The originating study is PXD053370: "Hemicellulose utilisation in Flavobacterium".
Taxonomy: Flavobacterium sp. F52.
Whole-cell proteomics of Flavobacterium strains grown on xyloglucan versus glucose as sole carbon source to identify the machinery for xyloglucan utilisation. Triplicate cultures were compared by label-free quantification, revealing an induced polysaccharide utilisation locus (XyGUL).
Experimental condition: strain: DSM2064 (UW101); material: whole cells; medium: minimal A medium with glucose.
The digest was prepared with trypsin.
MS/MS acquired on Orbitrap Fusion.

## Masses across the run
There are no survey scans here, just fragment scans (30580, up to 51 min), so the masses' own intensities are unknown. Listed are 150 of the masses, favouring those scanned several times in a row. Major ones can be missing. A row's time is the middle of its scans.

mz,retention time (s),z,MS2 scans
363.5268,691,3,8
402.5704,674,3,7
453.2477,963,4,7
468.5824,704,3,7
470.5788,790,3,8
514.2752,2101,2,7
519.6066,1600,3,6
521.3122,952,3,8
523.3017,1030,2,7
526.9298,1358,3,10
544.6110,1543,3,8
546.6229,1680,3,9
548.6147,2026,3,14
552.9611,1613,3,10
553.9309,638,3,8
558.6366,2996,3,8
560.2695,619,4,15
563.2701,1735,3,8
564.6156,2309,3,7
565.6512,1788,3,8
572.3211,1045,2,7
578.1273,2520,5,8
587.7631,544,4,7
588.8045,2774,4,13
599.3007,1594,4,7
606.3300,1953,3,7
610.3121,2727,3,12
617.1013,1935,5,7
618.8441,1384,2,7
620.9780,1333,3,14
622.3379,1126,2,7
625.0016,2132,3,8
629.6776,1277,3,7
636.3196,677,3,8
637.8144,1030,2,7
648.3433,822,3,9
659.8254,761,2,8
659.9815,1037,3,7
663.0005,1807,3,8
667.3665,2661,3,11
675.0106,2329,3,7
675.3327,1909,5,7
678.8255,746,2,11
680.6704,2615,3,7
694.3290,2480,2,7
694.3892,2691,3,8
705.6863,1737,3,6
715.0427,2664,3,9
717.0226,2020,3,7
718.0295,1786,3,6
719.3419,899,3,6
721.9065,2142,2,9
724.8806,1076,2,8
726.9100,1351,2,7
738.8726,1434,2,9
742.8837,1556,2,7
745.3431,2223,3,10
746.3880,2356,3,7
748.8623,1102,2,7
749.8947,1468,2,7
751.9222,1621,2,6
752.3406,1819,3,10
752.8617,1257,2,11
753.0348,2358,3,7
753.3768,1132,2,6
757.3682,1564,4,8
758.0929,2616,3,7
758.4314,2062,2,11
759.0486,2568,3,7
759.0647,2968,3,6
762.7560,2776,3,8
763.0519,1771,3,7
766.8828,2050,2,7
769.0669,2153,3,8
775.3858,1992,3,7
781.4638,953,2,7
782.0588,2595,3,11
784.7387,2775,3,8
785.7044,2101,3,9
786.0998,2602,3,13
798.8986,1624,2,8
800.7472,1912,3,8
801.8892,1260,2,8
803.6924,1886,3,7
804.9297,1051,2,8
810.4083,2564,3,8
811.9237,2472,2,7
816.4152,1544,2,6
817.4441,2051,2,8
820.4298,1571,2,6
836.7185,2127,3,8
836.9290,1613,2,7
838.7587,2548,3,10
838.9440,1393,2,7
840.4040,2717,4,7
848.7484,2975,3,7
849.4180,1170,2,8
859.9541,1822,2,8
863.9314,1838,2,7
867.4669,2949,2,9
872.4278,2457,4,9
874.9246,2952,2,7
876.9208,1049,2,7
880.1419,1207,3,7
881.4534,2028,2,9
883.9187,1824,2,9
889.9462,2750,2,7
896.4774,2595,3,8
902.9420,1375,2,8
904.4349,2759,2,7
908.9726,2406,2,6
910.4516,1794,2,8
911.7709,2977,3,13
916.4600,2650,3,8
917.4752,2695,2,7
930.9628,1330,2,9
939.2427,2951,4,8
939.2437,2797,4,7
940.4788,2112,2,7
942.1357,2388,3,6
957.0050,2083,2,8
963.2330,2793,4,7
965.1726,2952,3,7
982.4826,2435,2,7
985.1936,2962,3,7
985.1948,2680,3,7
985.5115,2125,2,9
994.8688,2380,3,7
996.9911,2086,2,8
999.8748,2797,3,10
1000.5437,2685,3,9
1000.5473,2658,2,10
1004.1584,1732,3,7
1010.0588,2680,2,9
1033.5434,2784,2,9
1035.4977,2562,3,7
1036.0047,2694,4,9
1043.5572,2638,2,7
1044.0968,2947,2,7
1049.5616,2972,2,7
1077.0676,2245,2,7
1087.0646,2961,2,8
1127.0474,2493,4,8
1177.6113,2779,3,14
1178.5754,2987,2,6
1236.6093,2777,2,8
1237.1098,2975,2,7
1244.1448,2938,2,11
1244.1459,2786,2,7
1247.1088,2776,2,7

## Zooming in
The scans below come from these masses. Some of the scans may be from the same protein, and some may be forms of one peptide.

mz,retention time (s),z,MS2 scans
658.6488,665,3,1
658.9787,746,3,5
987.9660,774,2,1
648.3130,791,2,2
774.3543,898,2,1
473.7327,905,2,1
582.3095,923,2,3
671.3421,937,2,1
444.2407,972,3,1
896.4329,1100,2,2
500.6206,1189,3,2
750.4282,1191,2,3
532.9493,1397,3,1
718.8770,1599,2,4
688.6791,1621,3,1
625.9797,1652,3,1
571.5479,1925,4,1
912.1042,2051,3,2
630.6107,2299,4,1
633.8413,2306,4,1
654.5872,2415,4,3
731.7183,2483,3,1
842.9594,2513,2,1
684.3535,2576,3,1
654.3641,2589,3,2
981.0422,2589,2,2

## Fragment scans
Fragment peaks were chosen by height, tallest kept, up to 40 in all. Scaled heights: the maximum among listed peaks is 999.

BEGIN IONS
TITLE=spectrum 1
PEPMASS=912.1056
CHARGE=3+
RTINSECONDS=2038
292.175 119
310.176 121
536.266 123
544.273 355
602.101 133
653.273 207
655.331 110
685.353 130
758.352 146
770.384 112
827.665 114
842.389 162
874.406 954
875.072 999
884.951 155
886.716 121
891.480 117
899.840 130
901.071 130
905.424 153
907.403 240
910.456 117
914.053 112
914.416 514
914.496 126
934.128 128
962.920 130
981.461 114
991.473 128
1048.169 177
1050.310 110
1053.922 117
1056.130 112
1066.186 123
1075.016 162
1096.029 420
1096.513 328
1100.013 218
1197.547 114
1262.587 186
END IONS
Identified fragments:
m/z 310.176: y2 +YK
m/z 536.266: y4 +PE
m/z 1096.029: y18++
m/z 1262.587: y21++ +FGE
m/z 874.406: y22+++ +P
m/z 544.273: b5
m/z 1100.013: b19++
m/z 981.461: y16-NH3++
Putative peptide: IPFGEPDPDEVPPRYPYTQPEYK (prob. 0.60)

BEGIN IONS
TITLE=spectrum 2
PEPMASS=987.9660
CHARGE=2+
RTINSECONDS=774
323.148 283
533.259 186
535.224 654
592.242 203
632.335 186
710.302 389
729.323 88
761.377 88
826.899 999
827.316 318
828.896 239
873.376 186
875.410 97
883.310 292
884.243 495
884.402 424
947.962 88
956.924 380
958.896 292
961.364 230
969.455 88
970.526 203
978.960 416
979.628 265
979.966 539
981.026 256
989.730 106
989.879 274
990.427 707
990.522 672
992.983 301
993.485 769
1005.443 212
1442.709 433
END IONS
Identified fragments:
m/z 533.259: y4
m/z 632.335: y5 +V
m/z 761.377: y6 +E
m/z 1005.443: y8 +ED
m/z 826.899: y14++
m/z 323.148: b3 +AHN
m/z 535.224: b5 +PN[Deamidated]
m/z 592.242: b6 +G
m/z 875.410: y15-NH3++
m/z 978.960: parent-H2O++
Putative peptide: AHNPN[Deamidated]GHLKEDEVTQER (prob. 0.70)

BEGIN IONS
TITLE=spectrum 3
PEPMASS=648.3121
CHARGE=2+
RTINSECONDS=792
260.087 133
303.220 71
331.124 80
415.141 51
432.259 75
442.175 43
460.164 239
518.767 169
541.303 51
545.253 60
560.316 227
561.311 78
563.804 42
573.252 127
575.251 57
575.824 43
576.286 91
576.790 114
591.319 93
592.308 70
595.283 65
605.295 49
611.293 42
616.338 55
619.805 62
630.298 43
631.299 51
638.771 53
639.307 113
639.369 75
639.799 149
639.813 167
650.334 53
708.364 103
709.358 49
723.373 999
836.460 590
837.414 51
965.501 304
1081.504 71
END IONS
Identified fragments:
m/z 432.259: y3 +ERK
m/z 560.316: y4 +Q
m/z 723.373: y5 +Y
m/z 836.460: y6 +I
m/z 965.501: y7 +E
m/z 518.767: y8++ +A
m/z 576.286: y9++ +D
m/z 619.805: y10++ +S
m/z 260.087: b3 +GSD
m/z 331.124: b4 +A
m/z 460.164: b5 +E
m/z 573.252: b6 +I
m/z 575.251: b10++
m/z 611.293: y10-NH3++
m/z 545.253: a6
m/z 639.307: parent-H2O++
m/z 639.799: parent-NH3++
m/z 576.790: y9++ isotope
m/z 639.813: parent-H2O++ isotope
Putative peptide: GSDAEIYQERK (prob. 0.99)

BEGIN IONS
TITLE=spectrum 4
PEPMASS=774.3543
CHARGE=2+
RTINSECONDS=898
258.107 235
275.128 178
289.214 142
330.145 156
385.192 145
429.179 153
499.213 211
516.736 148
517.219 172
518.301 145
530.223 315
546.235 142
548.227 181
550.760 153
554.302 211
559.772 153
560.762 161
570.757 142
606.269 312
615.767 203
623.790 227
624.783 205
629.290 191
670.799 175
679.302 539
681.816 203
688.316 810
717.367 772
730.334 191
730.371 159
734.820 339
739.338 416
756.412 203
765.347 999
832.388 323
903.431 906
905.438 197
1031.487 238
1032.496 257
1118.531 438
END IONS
Identified fragments:
m/z 554.302: y4
m/z 717.367: y5 +Y
m/z 832.388: y6 +D
m/z 903.431: y7 +A
m/z 1031.487: y8 +Q
m/z 1118.531: y9 +S
m/z 559.772: y9++
m/z 623.790: y11++ +GA
m/z 688.316: y12++ +E
m/z 517.219: b6
m/z 550.760: y9-H2O++
m/z 679.302: y12-H2O++
m/z 730.334: y13-NH3++
m/z 499.213: b6-H2O
m/z 765.347: parent-H2O++
m/z 258.107: int(EGA)
m/z 1032.496: y8 isotope
Putative peptide: ATEGASQADYHELR (prob. 0.99)

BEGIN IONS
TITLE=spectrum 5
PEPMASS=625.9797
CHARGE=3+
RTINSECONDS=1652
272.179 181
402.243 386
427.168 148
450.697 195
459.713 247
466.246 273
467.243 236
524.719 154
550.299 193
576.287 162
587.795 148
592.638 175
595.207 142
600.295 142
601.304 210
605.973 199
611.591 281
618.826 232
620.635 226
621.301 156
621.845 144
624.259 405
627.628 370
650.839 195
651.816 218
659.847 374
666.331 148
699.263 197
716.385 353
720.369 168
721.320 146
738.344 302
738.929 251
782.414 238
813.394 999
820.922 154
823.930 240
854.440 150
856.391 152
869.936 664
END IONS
Identified fragments:
m/z 402.243: y3 +LNR
m/z 854.440: y7
m/z 813.394: y13++
m/z 869.936: y14++ +I
m/z 624.259: b5
Putative peptide: HIEEDIREISHDLNR (prob. 0.90)

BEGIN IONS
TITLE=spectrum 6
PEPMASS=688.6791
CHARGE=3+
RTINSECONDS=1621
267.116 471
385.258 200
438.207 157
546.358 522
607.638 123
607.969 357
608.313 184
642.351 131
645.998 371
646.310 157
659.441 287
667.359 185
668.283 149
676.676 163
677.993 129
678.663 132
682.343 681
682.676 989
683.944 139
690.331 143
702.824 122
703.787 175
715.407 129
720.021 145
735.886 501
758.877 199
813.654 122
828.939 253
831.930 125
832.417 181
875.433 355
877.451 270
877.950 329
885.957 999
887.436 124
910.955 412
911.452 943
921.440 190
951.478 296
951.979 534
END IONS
Identified fragments: no assignments
Putative peptide: no reliable match

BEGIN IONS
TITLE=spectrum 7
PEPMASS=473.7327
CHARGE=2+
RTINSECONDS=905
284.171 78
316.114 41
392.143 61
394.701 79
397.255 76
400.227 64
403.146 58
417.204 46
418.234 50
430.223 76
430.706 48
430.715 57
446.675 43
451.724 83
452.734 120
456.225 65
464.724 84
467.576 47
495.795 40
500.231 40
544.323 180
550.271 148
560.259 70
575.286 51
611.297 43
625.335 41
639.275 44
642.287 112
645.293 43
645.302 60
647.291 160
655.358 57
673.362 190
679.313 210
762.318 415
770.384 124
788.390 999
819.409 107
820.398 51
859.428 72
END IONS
Identified fragments:
m/z 284.171: y2 +HK
m/z 397.255: y3 +I
m/z 544.323: y4 +F
m/z 673.362: y5 +E
m/z 788.390: y6 +D
m/z 394.701: y6++
m/z 859.428: y7 +A
m/z 430.223: y7++
m/z 403.146: b4
m/z 655.358: y5-H2O
m/z 770.384: y6-H2O
m/z 645.293: b6-H2O
m/z 464.724: parent-H2O++
m/z 316.114: int(ADE)
m/z 392.143: int(DEF)
Putative peptide: SADEFIHK (prob. 0.99)

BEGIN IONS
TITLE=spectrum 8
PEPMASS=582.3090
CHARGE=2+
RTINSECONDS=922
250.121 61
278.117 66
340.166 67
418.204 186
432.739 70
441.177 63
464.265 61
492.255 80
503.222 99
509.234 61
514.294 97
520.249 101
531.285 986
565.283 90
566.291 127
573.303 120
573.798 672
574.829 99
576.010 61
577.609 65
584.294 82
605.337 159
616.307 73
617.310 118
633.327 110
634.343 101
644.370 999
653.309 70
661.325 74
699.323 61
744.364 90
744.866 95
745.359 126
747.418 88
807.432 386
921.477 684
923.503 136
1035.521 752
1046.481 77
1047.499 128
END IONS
Identified fragments:
m/z 418.204: y3 +ENR
m/z 531.285: y4 +L
m/z 644.370: y5 +I
m/z 807.432: y6 +Y
m/z 921.477: y7 +N
m/z 1035.521: y8 +N
m/z 520.249: b4
m/z 633.327: b5 +I
m/z 340.166: b3-NH3
m/z 503.222: b4-NH3
m/z 616.307: b5-NH3
m/z 492.255: a4
m/z 605.337: a5
m/z 573.303: parent-H2O++
m/z 573.798: parent-NH3++
Putative peptide: KNNYILENR (prob. 0.99)

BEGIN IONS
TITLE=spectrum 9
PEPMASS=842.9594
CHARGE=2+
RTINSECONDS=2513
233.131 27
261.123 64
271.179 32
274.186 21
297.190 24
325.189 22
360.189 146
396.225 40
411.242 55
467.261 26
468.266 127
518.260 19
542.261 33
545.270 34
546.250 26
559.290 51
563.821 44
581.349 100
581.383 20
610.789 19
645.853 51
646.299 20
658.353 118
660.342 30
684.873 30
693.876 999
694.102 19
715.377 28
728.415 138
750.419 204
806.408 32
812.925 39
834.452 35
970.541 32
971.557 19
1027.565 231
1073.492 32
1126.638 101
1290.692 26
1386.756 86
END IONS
Identified fragments:
m/z 274.186: y2 +VR
m/z 411.242: y3 +H
m/z 468.266: y4 +G
m/z 581.349: y5 +L
m/z 728.415: y6 +F
m/z 970.541: y8 +EL
m/z 1027.565: y9 +G
m/z 1126.638: y10 +V
m/z 563.821: y10++
m/z 1386.756: y12 +PY
m/z 693.876: y12++
m/z 750.419: y13++ +I
m/z 396.225: b4
m/z 559.290: b5 +Y
m/z 658.353: b6 +V
m/z 715.377: b7 +G
m/z 684.873: y12-H2O++
m/z 542.261: b5-NH3
m/z 271.179: a3
m/z 834.452: parent-NH3++
m/z 261.123: int(PY)
m/z 360.189: int(PYV)
m/z 546.250: int(PYVGE)
Putative peptide: ANIPYVGELFLGHVR (prob. 0.99)

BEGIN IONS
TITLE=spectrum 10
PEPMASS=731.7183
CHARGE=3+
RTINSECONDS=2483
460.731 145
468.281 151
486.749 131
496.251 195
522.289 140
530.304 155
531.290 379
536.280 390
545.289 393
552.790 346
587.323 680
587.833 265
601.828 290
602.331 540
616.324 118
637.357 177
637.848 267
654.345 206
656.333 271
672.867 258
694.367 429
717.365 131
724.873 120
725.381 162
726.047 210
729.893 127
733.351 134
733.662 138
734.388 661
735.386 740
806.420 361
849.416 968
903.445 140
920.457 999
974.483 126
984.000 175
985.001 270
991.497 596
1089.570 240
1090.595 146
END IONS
Identified fragments:
m/z 530.304: y4
m/z 587.323: y5 +G
m/z 734.388: y6 +F
m/z 849.416: y7 +D
m/z 920.457: y8 +A
m/z 460.731: y8++
m/z 991.497: y9 +A
m/z 496.251: y9++
m/z 552.790: y10++ +L
m/z 602.331: y11++ +V
m/z 694.367: y13++ +PS
m/z 729.893: y14++ +A
m/z 735.386: b6
m/z 806.420: b7 +A
m/z 1089.570: b10 +PSV
m/z 545.289: b10++
m/z 601.828: b11++ +L
m/z 637.357: b12++ +A
m/z 672.867: b13++ +A
m/z 903.445: y8-NH3
m/z 974.483: y9-NH3
m/z 717.365: b6-H2O
m/z 486.749: b9-H2O++
m/z 536.280: b10-H2O++
m/z 726.047: parent-NH3+++
m/z 468.281: int(PSVLA)
Putative peptide: MKNTFIAPSVLAADFGNLQR (prob. 0.99)

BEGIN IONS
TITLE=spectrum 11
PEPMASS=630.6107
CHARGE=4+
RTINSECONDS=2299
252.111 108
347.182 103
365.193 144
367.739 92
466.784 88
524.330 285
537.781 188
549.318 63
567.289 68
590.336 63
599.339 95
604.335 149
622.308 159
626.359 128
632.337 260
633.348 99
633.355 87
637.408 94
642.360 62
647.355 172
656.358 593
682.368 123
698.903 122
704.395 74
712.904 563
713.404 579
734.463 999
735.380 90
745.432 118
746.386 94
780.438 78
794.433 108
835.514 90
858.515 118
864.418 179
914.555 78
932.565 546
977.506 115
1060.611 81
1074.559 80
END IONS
Identified fragments:
m/z 524.330: y4
m/z 637.408: y5 +I
m/z 734.463: y6 +P
m/z 367.739: y6++
m/z 835.514: y7 +T
m/z 932.565: y8 +P
m/z 466.784: y8++
m/z 252.111: b2 +HN
m/z 365.193: b3 +I
m/z 745.432: b7
m/z 858.515: b8 +L
m/z 599.339: b11++ +HTT
m/z 656.358: b12++ +N
m/z 712.904: b13++ +L
m/z 794.433: b14++ +Y
m/z 914.555: y8-H2O
m/z 347.182: b3-H2O
m/z 590.336: b11-H2O++
m/z 647.355: b12-H2O++
m/z 704.395: b13-NH3++
m/z 626.359: parent-NH3++++
m/z 713.404: b13++ isotope
Putative peptide: HNIPVALLHTTNLYPTPIHLVR (prob. 0.99)

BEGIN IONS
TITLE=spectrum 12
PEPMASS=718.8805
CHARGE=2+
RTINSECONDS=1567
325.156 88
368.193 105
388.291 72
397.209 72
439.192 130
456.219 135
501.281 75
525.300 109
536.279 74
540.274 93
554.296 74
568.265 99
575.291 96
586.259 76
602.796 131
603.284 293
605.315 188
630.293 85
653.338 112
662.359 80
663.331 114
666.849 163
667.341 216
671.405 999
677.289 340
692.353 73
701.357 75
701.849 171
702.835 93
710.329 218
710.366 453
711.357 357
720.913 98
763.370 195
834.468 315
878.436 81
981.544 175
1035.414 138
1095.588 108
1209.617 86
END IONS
Identified fragments:
m/z 388.291: y3 +IKK
m/z 671.405: y6 +PAD
m/z 834.468: y7 +Y
m/z 981.544: y8 +F
m/z 1095.588: y9 +N
m/z 1209.617: y10 +N
m/z 605.315: y10++
m/z 456.219: b4
m/z 603.284: b5 +F
m/z 653.338: y11-NH3++
m/z 325.156: b3-NH3
m/z 439.192: b4-NH3
m/z 586.259: b5-NH3
m/z 575.291: a5
m/z 710.366: parent-NH3++
m/z 397.209: int(PADI)
m/z 525.300: int(PADIK)
Putative peptide: NLNNFYPADIKK (prob. 0.99)

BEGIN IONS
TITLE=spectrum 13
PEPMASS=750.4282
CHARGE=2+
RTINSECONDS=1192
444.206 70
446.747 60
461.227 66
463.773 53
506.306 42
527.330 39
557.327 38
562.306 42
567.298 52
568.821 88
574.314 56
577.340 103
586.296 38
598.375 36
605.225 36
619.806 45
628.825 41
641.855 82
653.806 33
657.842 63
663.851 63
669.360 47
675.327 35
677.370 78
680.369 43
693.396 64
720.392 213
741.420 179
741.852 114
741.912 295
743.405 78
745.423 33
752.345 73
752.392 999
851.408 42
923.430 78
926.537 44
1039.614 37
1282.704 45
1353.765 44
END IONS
Identified fragments:
m/z 461.227: y4
m/z 574.314: y5 +L
m/z 527.330: b4
m/z 598.375: b5 +A
m/z 926.537: b8 +TNL
m/z 463.773: b8++
m/z 1039.614: b9 +L
m/z 577.340: b10++ +N
m/z 1282.704: b11 +E
m/z 641.855: b11++
m/z 1353.765: b12 +A
m/z 677.370: b12++
m/z 444.206: y4-NH3
m/z 663.851: y12-NH3++
m/z 568.821: b10-NH3++
m/z 741.420: parent-H2O++
m/z 741.912: parent-NH3++
Putative peptide: RKLEATNLLNEAK (prob. 0.99)

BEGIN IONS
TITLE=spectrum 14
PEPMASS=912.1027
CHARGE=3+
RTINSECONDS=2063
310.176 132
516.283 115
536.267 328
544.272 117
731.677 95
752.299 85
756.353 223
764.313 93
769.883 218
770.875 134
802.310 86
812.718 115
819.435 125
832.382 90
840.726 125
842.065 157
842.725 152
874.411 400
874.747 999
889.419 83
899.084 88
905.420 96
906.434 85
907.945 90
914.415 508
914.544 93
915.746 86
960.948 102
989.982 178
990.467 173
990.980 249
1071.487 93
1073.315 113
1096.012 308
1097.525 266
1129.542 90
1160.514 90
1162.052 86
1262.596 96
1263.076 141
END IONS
Identified fragments:
m/z 310.176: y2 +YK
m/z 536.267: y4 +PE
m/z 769.883: y12++
m/z 819.435: y13++ +V
m/z 989.982: y16++ +PDE
m/z 1096.012: y18++ +PD
m/z 1262.596: y21++ +FGE
m/z 874.411: y22+++ +P
m/z 544.272: b5
m/z 756.353: b7 +PD
m/z 516.283: a5
m/z 906.434: parent-NH3+++
m/z 874.747: y22+++ isotope
Putative peptide: IPFGEPDPDEVPPRYPYTQPEYK (prob. 0.90)

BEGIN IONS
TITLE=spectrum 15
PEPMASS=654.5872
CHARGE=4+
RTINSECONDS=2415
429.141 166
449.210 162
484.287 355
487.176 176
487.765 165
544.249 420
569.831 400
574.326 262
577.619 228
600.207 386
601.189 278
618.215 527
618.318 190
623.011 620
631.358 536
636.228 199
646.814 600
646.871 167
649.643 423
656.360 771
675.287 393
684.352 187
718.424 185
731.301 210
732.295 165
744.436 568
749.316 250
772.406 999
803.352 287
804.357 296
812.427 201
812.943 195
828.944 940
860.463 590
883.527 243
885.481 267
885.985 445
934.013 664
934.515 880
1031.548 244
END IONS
Identified fragments:
m/z 860.463: y7
m/z 772.406: y13++
m/z 828.944: y14++ +L
m/z 885.481: y15++ +L
m/z 934.013: y16++ +P
m/z 623.011: y16+++
m/z 636.228: b6
m/z 749.316: b7 +L
m/z 618.318: b17+++
m/z 618.215: b6-H2O
m/z 731.301: b7-H2O
m/z 885.985: y15++ isotope
m/z 934.515: y16++ isotope
Putative peptide: MDSNSTLPLLSFPSHKPYWVAPK (prob. 0.90)

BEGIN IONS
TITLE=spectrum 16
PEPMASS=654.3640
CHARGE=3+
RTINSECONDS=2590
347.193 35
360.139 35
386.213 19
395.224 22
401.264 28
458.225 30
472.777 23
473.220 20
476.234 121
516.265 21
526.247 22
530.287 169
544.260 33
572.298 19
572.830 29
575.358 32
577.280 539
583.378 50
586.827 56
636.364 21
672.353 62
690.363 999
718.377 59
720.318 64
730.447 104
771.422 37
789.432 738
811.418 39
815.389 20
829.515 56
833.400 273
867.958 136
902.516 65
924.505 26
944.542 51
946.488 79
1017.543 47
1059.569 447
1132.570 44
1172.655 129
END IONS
Identified fragments:
m/z 347.193: y3 +EAK
m/z 476.234: y4 +E
m/z 577.280: y5 +T
m/z 690.363: y6 +L
m/z 789.432: y7 +V
m/z 395.224: y7++
m/z 902.516: y8 +I
m/z 1017.543: y9 +D
m/z 1132.570: y10 +D
m/z 811.418: y14++
m/z 867.958: y15++ +I
m/z 924.505: y16++ +I
m/z 583.378: b5
m/z 730.447: b6 +F
m/z 829.515: b7 +V
m/z 944.542: b8 +D
m/z 472.777: b8++
m/z 1059.569: b9 +D
m/z 530.287: b9++
m/z 1172.655: b10 +I
m/z 586.827: b10++
m/z 636.364: b11++ +V
m/z 458.225: y4-H2O
m/z 672.353: y6-H2O
m/z 771.422: y7-H2O
m/z 386.213: y7-H2O++
m/z 360.139: int(TEE)
m/z 473.220: int(LTEE)
Putative peptide: IIIKDFVDDIVLTEEAK (prob. 0.99)

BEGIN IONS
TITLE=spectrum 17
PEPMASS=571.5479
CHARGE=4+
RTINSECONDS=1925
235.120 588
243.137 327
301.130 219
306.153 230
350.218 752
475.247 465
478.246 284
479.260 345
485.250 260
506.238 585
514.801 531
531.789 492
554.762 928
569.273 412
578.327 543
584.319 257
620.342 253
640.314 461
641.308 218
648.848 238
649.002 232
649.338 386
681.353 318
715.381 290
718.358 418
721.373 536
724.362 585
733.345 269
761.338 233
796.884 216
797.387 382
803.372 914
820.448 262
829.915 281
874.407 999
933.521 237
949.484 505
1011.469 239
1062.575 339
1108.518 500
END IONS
Identified fragments:
m/z 569.273: y5
m/z 640.314: y6 +A
m/z 803.372: y7 +Y
m/z 874.407: y8 +A
m/z 1011.469: y9 +H
m/z 506.238: y9++
m/z 1108.518: y10 +P
m/z 554.762: y10++
m/z 796.884: y14++
m/z 1062.575: b9
m/z 531.789: b9++
m/z 306.153: int(PHA)
m/z 350.218: int(VLH)
m/z 479.260: int(EVLH)
m/z 485.250: int(HYAI)
m/z 797.387: y14++ isotope
Putative peptide: IEVLHVHYAIPHAYAGYMAK (prob. 0.85) / IDILHVHYAIPHAYAGYMAK (prob. 0.05)

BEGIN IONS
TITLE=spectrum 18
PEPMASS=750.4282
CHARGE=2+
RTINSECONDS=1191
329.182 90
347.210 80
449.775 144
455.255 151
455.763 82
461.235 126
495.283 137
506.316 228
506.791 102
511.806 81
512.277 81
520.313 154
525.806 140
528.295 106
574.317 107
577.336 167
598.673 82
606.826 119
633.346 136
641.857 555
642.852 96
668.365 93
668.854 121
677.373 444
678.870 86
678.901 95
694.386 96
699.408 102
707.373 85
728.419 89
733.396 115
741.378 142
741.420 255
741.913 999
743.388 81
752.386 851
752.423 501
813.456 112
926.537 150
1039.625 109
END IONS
Same precursor as scan 13 and at about the same time. Recurring here: scan 13's b8, b9, b10++, b11++, b12++, y4 and y5.
Identified fragments:
m/z 461.235: y4
m/z 574.317: y5 +L
m/z 699.408: b6
m/z 813.456: b7 +N
m/z 926.537: b8 +L
m/z 1039.625: b9 +L
m/z 520.313: b9++
m/z 577.336: b10++ +N
m/z 641.857: b11++ +E
m/z 677.373: b12++ +A
m/z 329.182: y3-H2O
m/z 455.255: b8-NH3++
m/z 511.806: b9-NH3++
m/z 633.346: b11-NH3++
m/z 668.365: b12-H2O++
m/z 668.854: b12-NH3++
m/z 741.420: parent-H2O++
m/z 741.913: parent-NH3++
Putative peptide: RKLEATNLLNEAK (prob. 0.99)

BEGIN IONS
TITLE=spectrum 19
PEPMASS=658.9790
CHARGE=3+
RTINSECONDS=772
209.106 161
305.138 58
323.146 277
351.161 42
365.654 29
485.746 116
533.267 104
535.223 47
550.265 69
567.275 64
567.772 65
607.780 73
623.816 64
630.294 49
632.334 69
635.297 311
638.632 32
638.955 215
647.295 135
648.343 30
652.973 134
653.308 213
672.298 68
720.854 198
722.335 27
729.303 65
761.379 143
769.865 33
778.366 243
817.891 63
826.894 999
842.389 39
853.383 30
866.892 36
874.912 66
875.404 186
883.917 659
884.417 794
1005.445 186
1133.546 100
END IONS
Identified fragments:
m/z 533.267: y4
m/z 632.334: y5 +V
m/z 761.379: y6 +E
m/z 1005.445: y8 +ED
m/z 1133.546: y9 +K
m/z 567.275: y9++
m/z 623.816: y10++ +L
m/z 720.854: y12++ +GH
m/z 778.366: y13++ +N[Deamidated]
m/z 826.894: y14++ +P
m/z 883.917: y15++ +N
m/z 635.297: y16+++ +H
m/z 209.106: b2 +AH
m/z 323.146: b3 +N
m/z 535.223: b5 +PN[Deamidated]
m/z 729.303: b7 +GH
m/z 842.389: b8 +L
m/z 485.746: b9++ +K
m/z 550.265: b10++ +E
m/z 607.780: b11++ +D
m/z 672.298: b12++ +E
m/z 769.865: y13-NH3++
m/z 817.891: y14-H2O++
m/z 874.912: y15-H2O++
m/z 875.404: y15-NH3++
m/z 305.138: b3-H2O
m/z 652.973: parent-H2O+++
m/z 653.308: parent-NH3+++
m/z 648.343: int(PN[Deamidated]GHLK)
m/z 567.772: y9++ isotope
m/z 884.417: y15++ isotope
Putative peptide: AHNPN[Deamidated]GHLKEDEVTQER (prob. 0.99)

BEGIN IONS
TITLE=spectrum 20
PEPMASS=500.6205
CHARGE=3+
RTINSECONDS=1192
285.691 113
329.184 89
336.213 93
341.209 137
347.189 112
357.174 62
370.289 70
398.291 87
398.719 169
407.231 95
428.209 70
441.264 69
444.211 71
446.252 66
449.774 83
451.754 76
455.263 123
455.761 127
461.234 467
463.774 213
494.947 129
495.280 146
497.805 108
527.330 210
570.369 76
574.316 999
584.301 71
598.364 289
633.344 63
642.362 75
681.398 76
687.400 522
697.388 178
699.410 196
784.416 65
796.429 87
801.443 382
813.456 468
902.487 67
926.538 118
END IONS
Same neutral mass as scan 13, at another charge and at about the same time. The peaks in common include that scan's b4, b5, b8, b8++, y4 and y5.
Identified fragments:
m/z 347.189: y3 +EAK
m/z 461.234: y4 +N
m/z 574.316: y5 +L
m/z 687.400: y6 +L
m/z 801.443: y7 +N
m/z 902.487: y8 +T
m/z 451.754: y8++
m/z 398.291: b3 +RKL
m/z 527.330: b4 +E
m/z 598.364: b5 +A
m/z 699.410: b6 +T
m/z 813.456: b7 +N
m/z 407.231: b7++
m/z 926.538: b8 +L
m/z 463.774: b8++
m/z 329.184: y3-H2O
m/z 444.211: y4-NH3
m/z 784.416: y7-NH3
m/z 681.398: b6-H2O
m/z 796.429: b7-NH3
m/z 398.719: b7-NH3++
m/z 455.263: b8-NH3++
m/z 633.344: b11-NH3++
m/z 370.289: a3
m/z 570.369: a5
m/z 494.947: parent-NH3+++
m/z 357.174: int(LNE)
m/z 428.209: int(LNEA)
m/z 455.761: b8-NH3++ isotope
m/z 495.280: parent-NH3+++ isotope
Putative peptide: RKLEATNLLNEAK (prob. 0.99)

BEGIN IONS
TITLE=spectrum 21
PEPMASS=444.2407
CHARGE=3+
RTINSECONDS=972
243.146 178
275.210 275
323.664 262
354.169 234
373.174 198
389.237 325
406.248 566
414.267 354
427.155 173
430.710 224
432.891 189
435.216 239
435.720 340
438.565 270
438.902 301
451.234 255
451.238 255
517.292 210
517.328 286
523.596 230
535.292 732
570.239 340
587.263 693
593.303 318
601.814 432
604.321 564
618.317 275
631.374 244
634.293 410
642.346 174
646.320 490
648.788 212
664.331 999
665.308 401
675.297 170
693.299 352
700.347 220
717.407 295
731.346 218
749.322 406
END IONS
Identified fragments:
m/z 389.237: y3 +IEK
m/z 517.328: y4 +K
m/z 631.374: y5 +N
m/z 601.814: y10++
m/z 587.263: b5
m/z 700.347: b6 +L
m/z 535.292: y9-H2O++
m/z 593.303: y10-NH3++
m/z 570.239: b5-NH3
m/z 438.565: parent-NH3+++
m/z 438.902: parent-NH3+++ isotope
Putative peptide: KDEVDLNKIEK (prob. 0.90)

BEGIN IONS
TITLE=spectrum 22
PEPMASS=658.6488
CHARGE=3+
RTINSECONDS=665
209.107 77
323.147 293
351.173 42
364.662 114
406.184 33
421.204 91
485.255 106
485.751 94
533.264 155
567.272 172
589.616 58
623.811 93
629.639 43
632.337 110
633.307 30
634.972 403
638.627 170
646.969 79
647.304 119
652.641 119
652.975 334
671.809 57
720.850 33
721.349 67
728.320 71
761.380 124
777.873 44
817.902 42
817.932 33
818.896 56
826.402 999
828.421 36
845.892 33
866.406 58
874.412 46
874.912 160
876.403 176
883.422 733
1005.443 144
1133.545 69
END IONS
Relative to scan 19, this peptide measures about 0.99 Da lighter. The peaks in common include scan 19's y4, y5, y6, y8, y9, y9++, y10++ and y12++. Shifted by that mass, divided by the ion's charge: scan 19's b7 to 728.320, b9++ to 485.255, b12++ to 671.809, y13++ to 777.873, y14++ to 826.402.
Identified fragments:
m/z 533.264: y4
m/z 632.337: y5 +V
m/z 761.380: y6 +E
m/z 876.403: y7 +D
m/z 1005.443: y8 +E
m/z 1133.545: y9 +K
m/z 567.272: y9++
m/z 623.811: y10++ +L
m/z 720.850: y12++ +GH
m/z 777.873: y13++ +N
m/z 826.402: y14++ +P
m/z 883.422: y15++ +N
m/z 634.972: y16+++ +H
m/z 209.107: b2 +AH
m/z 323.147: b3 +N
m/z 728.320: b7
m/z 364.662: b7++
m/z 421.204: b8++ +L
m/z 485.255: b9++ +K
m/z 671.809: b12++ +EDE
m/z 721.349: b13++ +V
m/z 817.902: y14-NH3++
m/z 874.412: y15-H2O++
m/z 874.912: y15-NH3++
m/z 652.641: parent-H2O+++
m/z 652.975: parent-NH3+++
m/z 406.184: int(PNGH)
Putative peptide: AHNPNGHLKEDEVTQER (prob. 0.99)

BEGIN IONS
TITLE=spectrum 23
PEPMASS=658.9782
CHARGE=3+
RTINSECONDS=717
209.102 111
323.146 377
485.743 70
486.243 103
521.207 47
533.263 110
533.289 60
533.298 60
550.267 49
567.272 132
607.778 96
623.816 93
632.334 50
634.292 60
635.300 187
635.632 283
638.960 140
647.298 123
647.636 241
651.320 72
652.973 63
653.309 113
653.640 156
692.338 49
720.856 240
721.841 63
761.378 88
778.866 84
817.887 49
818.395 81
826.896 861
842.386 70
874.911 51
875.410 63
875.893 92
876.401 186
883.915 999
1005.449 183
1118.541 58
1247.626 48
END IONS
The same precursor as scan 19. Recurring here: scan 19's y6, y8, y9++, y10++, y12++, y14++, y15++ and y16+++.
Identified fragments:
m/z 533.263: y4
m/z 632.334: y5 +V
m/z 761.378: y6 +E
m/z 876.401: y7 +D
m/z 1005.449: y8 +E
m/z 567.272: y9++ +K
m/z 623.816: y10++ +L
m/z 692.338: y11++ +H
m/z 720.856: y12++ +G
m/z 826.896: y14++ +PN[Deamidated]
m/z 883.915: y15++ +N
m/z 635.300: y16+++ +H
m/z 209.102: b2 +AH
m/z 323.146: b3 +N
m/z 842.386: b8
m/z 485.743: b9++ +K
m/z 550.267: b10++ +E
m/z 607.778: b11++ +D
m/z 721.841: b13++ +EV
m/z 817.887: y14-H2O++
m/z 874.911: y15-H2O++
m/z 875.410: y15-NH3++
m/z 652.973: parent-H2O+++
m/z 653.309: parent-NH3+++
m/z 635.632: y16+++ isotope
m/z 653.640: parent-NH3+++ isotope
m/z 818.395: y14-H2O++ isotope
Putative peptide: AHNPN[Deamidated]GHLKEDEVTQER (prob. 0.98)

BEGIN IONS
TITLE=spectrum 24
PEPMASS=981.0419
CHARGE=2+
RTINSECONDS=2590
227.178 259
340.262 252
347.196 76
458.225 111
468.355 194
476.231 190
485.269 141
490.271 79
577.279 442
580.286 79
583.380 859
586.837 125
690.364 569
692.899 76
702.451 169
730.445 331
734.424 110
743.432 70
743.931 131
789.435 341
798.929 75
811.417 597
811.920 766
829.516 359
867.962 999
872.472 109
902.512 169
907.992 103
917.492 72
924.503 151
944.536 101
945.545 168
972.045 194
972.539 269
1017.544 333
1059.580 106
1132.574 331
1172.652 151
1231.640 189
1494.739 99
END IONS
Same neutral mass as scan 16, in a different charge state and at about the same time. Shared peaks include scan 16's y6, y7, y8, y9, y10, y14++, y15++ and y16++.
Identified fragments:
m/z 347.196: y3 +EAK
m/z 476.231: y4 +E
m/z 577.279: y5 +T
m/z 690.364: y6 +L
m/z 789.435: y7 +V
m/z 902.512: y8 +I
m/z 1017.544: y9 +D
m/z 1132.574: y10 +D
m/z 1231.640: y11 +V
m/z 811.417: y14++ +KDF
m/z 867.962: y15++ +I
m/z 924.503: y16++ +I
m/z 227.178: b2 +II
m/z 340.262: b3 +I
m/z 468.355: b4 +K
m/z 583.380: b5 +D
m/z 730.445: b6 +F
m/z 829.516: b7 +V
m/z 944.536: b8 +D
m/z 1059.580: b9 +D
m/z 1172.652: b10 +I
m/z 586.837: b10++
m/z 692.899: b12++ +VL
m/z 743.432: b13++ +T
m/z 872.472: b15++ +EE
m/z 907.992: b16++ +A
m/z 458.225: y4-H2O
m/z 734.424: b13-H2O++
m/z 702.451: a6
m/z 972.045: parent-H2O++
m/z 972.539: parent-NH3++
m/z 811.920: y14++ isotope
Putative peptide: IIIKDFVDDIVLTEEAK (prob. 0.99)

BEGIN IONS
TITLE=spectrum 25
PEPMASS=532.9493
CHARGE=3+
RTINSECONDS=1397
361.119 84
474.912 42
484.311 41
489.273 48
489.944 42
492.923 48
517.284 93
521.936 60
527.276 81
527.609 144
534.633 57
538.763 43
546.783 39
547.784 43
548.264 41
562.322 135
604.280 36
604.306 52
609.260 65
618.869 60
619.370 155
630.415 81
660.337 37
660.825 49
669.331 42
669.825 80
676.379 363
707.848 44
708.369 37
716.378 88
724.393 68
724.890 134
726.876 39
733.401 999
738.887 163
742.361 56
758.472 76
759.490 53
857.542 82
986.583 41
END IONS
Identified fragments:
m/z 630.415: y5
m/z 758.472: y6 +Q
m/z 857.542: y7 +V
m/z 986.583: y8 +E
m/z 562.322: y9++ +H
m/z 618.869: y10++ +L
m/z 676.379: y11++ +D
m/z 733.401: y12++ +N
m/z 489.273: y12+++
m/z 361.119: b3 +MND
m/z 548.264: b9++
m/z 669.331: b11++ +EI
m/z 484.311: y4-H2O
m/z 724.393: y12-H2O++
m/z 724.890: y12-NH3++
m/z 527.276: parent-NH3+++
m/z 527.609: parent-NH3+++ isotope
Putative peptide: MNDLHEVQKEIIK (prob. 0.99)

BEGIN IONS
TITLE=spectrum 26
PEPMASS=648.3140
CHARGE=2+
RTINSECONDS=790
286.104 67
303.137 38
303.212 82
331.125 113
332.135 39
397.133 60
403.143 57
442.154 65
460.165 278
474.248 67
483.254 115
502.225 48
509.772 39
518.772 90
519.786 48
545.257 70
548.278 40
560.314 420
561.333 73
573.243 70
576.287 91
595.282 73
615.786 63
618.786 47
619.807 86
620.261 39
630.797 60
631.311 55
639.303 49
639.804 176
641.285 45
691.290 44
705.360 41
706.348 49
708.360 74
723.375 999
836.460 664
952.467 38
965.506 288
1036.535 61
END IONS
The same precursor as scan 3 and at about the same time. Recurring here: scan 3's b6, y4, y5, y6, y7, y8++, y9++ and y10++.
Identified fragments:
m/z 303.212: y2 +RK
m/z 560.314: y4 +QE
m/z 723.375: y5 +Y
m/z 836.460: y6 +I
m/z 965.506: y7 +E
m/z 483.254: y7++
m/z 1036.535: y8 +A
m/z 518.772: y8++
m/z 576.287: y9++ +D
m/z 619.807: y10++ +S
m/z 331.125: b4
m/z 460.165: b5 +E
m/z 573.243: b6 +I
m/z 705.360: y5-H2O
m/z 706.348: y5-NH3
m/z 474.248: y7-H2O++
m/z 509.772: y8-H2O++
m/z 442.154: b5-H2O
m/z 545.257: a6
m/z 639.303: parent-H2O++
m/z 639.804: parent-NH3++
m/z 403.143: int(SDAE)
Putative peptide: GSDAEIYQERK (prob. 0.99)

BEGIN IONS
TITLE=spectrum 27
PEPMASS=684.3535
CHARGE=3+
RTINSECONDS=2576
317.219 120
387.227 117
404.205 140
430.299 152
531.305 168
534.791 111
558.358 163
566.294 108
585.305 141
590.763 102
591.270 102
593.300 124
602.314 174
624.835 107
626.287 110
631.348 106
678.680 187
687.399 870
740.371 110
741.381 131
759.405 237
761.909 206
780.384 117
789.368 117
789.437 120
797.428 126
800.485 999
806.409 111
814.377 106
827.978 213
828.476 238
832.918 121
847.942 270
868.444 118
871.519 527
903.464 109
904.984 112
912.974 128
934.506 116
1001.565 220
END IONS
Identified fragments:
m/z 317.219: y3 +GIK
m/z 430.299: y4 +L
m/z 558.358: y5 +Q
m/z 687.399: y6 +E
m/z 800.485: y7 +L
m/z 871.519: y8 +A
m/z 832.918: y15++
m/z 868.444: y16++ +A
m/z 387.227: b4
m/z 602.314: b6 +SQ
m/z 806.409: b8 +FG
m/z 780.384: y14-H2O++
m/z 789.368: b8-NH3
m/z 678.680: parent-NH3+++
Putative peptide: TTIASQFGMNEALEQLGIK (prob. 0.99)

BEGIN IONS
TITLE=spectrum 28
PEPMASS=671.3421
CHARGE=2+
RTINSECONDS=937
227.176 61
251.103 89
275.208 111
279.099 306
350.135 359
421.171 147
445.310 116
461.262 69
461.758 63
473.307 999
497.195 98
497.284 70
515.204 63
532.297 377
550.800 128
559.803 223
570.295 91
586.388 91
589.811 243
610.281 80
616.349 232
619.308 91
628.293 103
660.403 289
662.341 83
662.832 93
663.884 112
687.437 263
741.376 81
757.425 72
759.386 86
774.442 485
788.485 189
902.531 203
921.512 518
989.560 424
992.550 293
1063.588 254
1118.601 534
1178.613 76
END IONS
Identified fragments:
m/z 275.208: y2 +KK
m/z 445.310: y4 +AV
m/z 660.403: y6 +SQ
m/z 774.442: y7 +N
m/z 921.512: y8 +F
m/z 461.262: y8++
m/z 992.550: y9 +A
m/z 1063.588: y10 +A
m/z 532.297: y10++
m/z 1178.613: y11 +D
m/z 589.811: y11++
m/z 279.099: b2 +YD
m/z 350.135: b3 +A
m/z 421.171: b4 +A
m/z 757.425: y7-NH3
m/z 251.103: a2
m/z 662.341: parent-H2O++
m/z 662.832: parent-NH3++
Putative peptide: YDAAFNSQAVKK (prob. 0.99)

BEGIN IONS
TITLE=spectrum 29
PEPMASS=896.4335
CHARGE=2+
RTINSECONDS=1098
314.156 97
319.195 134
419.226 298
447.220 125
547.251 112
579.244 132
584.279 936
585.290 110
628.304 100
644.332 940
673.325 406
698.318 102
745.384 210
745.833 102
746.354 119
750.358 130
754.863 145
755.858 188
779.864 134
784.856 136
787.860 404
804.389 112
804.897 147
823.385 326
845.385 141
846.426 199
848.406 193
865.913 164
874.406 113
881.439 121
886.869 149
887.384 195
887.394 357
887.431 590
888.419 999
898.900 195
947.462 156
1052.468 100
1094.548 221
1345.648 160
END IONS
Identified fragments:
m/z 319.195: y3 +TAK
m/z 644.332: y6 +PNN
m/z 745.384: y7 +T
m/z 846.426: y8 +T
m/z 947.462: y9 +T
m/z 1094.548: y10 +F
m/z 1345.648: y12 +HN
m/z 673.325: y12++
m/z 754.863: y13++ +Y
m/z 804.389: y14++ +V
m/z 447.220: b4
m/z 584.279: b5 +H
m/z 698.318: b6 +N
m/z 845.385: b7 +F
m/z 787.860: b14++
m/z 823.385: b15++ +A
m/z 746.354: y13-NH3++
m/z 419.226: a4
m/z 887.431: parent-H2O++
m/z 804.897: y14++ isotope
Putative peptide: PSVYHNFTTTPNNTAK (prob. 0.99)

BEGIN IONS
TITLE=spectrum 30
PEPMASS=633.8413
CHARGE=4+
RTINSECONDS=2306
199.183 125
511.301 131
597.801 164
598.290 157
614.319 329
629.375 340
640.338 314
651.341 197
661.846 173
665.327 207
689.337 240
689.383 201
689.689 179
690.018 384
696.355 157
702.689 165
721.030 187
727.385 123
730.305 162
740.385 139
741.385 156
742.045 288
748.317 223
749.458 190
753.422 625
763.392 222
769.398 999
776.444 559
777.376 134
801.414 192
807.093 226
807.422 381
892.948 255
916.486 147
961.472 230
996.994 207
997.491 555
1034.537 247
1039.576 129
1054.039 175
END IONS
Identified fragments:
m/z 511.301: y4
m/z 640.338: y5 +E
m/z 753.422: y6 +L
m/z 916.486: y7 +Y
m/z 597.801: y9++ +DY
m/z 661.846: y10++ +K
m/z 892.948: y14++
m/z 961.472: y15++ +H
m/z 996.994: y16++ +A
m/z 702.689: y17+++ +I
m/z 740.385: y18+++ +L
m/z 769.398: y19+++ +S
m/z 807.093: y20+++ +L
m/z 199.183: a2
m/z 807.422: y20+++ isotope
Putative peptide: LLSLIAHYELGKDYYLENHLK (prob. 0.99)

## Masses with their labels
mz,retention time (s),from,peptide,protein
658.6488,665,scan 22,AHNPNGHLKEDEVTQER,-
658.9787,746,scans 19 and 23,AHNPN[Deamidated]GHLKEDEVTQER,-
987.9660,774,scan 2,AHNPN[Deamidated]GHLKEDEVTQER (uncertain),-
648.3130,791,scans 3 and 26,GSDAEIYQERK,Amidophosphoribosyltransferase (A0A444W2H1)
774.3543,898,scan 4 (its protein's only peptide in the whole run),ATEGASQADYHELR,Predicted dehydrogenase (A0ABY0M1Q7) (rests on one peptide)
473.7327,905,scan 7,SADEFIHK,-
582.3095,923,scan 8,KNNYILENR,Amidophosphoribosyltransferase (A0A444W2H1)
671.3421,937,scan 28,YDAAFNSQAVKK,-
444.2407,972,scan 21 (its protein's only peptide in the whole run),KDEVDLNKIEK,Cell division protein FtsQ (A0A444W1G0) (rests on one peptide)
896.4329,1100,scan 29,PSVYHNFTTTPNNTAK,-
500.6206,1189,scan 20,RKLEATNLLNEAK,50S ribosomal protein L34 (A0A1G5JH80)
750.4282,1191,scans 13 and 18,RKLEATNLLNEAK,50S ribosomal protein L34 (A0A1G5JH80)
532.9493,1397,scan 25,MNDLHEVQKEIIK,Uncharacterized protein (A0AAC9D7I6)
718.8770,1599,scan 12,NLNNFYPADIKK,Uncharacterized protein (A0AAC9D7I6)
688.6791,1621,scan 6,not assigned,-
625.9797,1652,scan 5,HIEEDIREISHDLNR,-
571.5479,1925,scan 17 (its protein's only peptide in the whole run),IEVLHVHYAIPHAYAGYMAK,pimB (rests on one peptide)
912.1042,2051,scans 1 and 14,IPFGEPDPDEVPPRYPYTQPEYK,-
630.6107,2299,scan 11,HNIPVALLHTTNLYPTPIHLVR,-
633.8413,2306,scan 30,LLSLIAHYELGKDYYLENHLK,Uncharacterized protein (A0AAC9D7I6)
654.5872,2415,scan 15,MDSNSTLPLLSFPSHKPYWVAPK,-
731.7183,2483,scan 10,MKNTFIAPSVLAADFGNLQR,rpe
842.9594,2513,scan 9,ANIPYVGELFLGHVR,Amidophosphoribosyltransferase (A0A444W2H1)
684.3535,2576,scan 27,TTIASQFGMNEALEQLGIK,-
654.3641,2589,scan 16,IIIKDFVDDIVLTEEAK,-
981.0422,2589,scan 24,IIIKDFVDDIVLTEEAK,-

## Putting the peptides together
- Scans 3, 8, 9 and 26: 3 peptides of Amidophosphoribosyltransferase (NU08_0730, A0A444W2H1, Flavobacterium anhuiense). These scans cover residues 109-123, 330-340 and 389-397 of its 632 residues.
- Scans 12, 25 and 30: 3 peptides of Uncharacterized protein (BB050_03778, A0AAC9D7I6, Flavobacterium anhuiense). These scans cover residues 405-425, 434-446 and 450-461 of its 514 residues.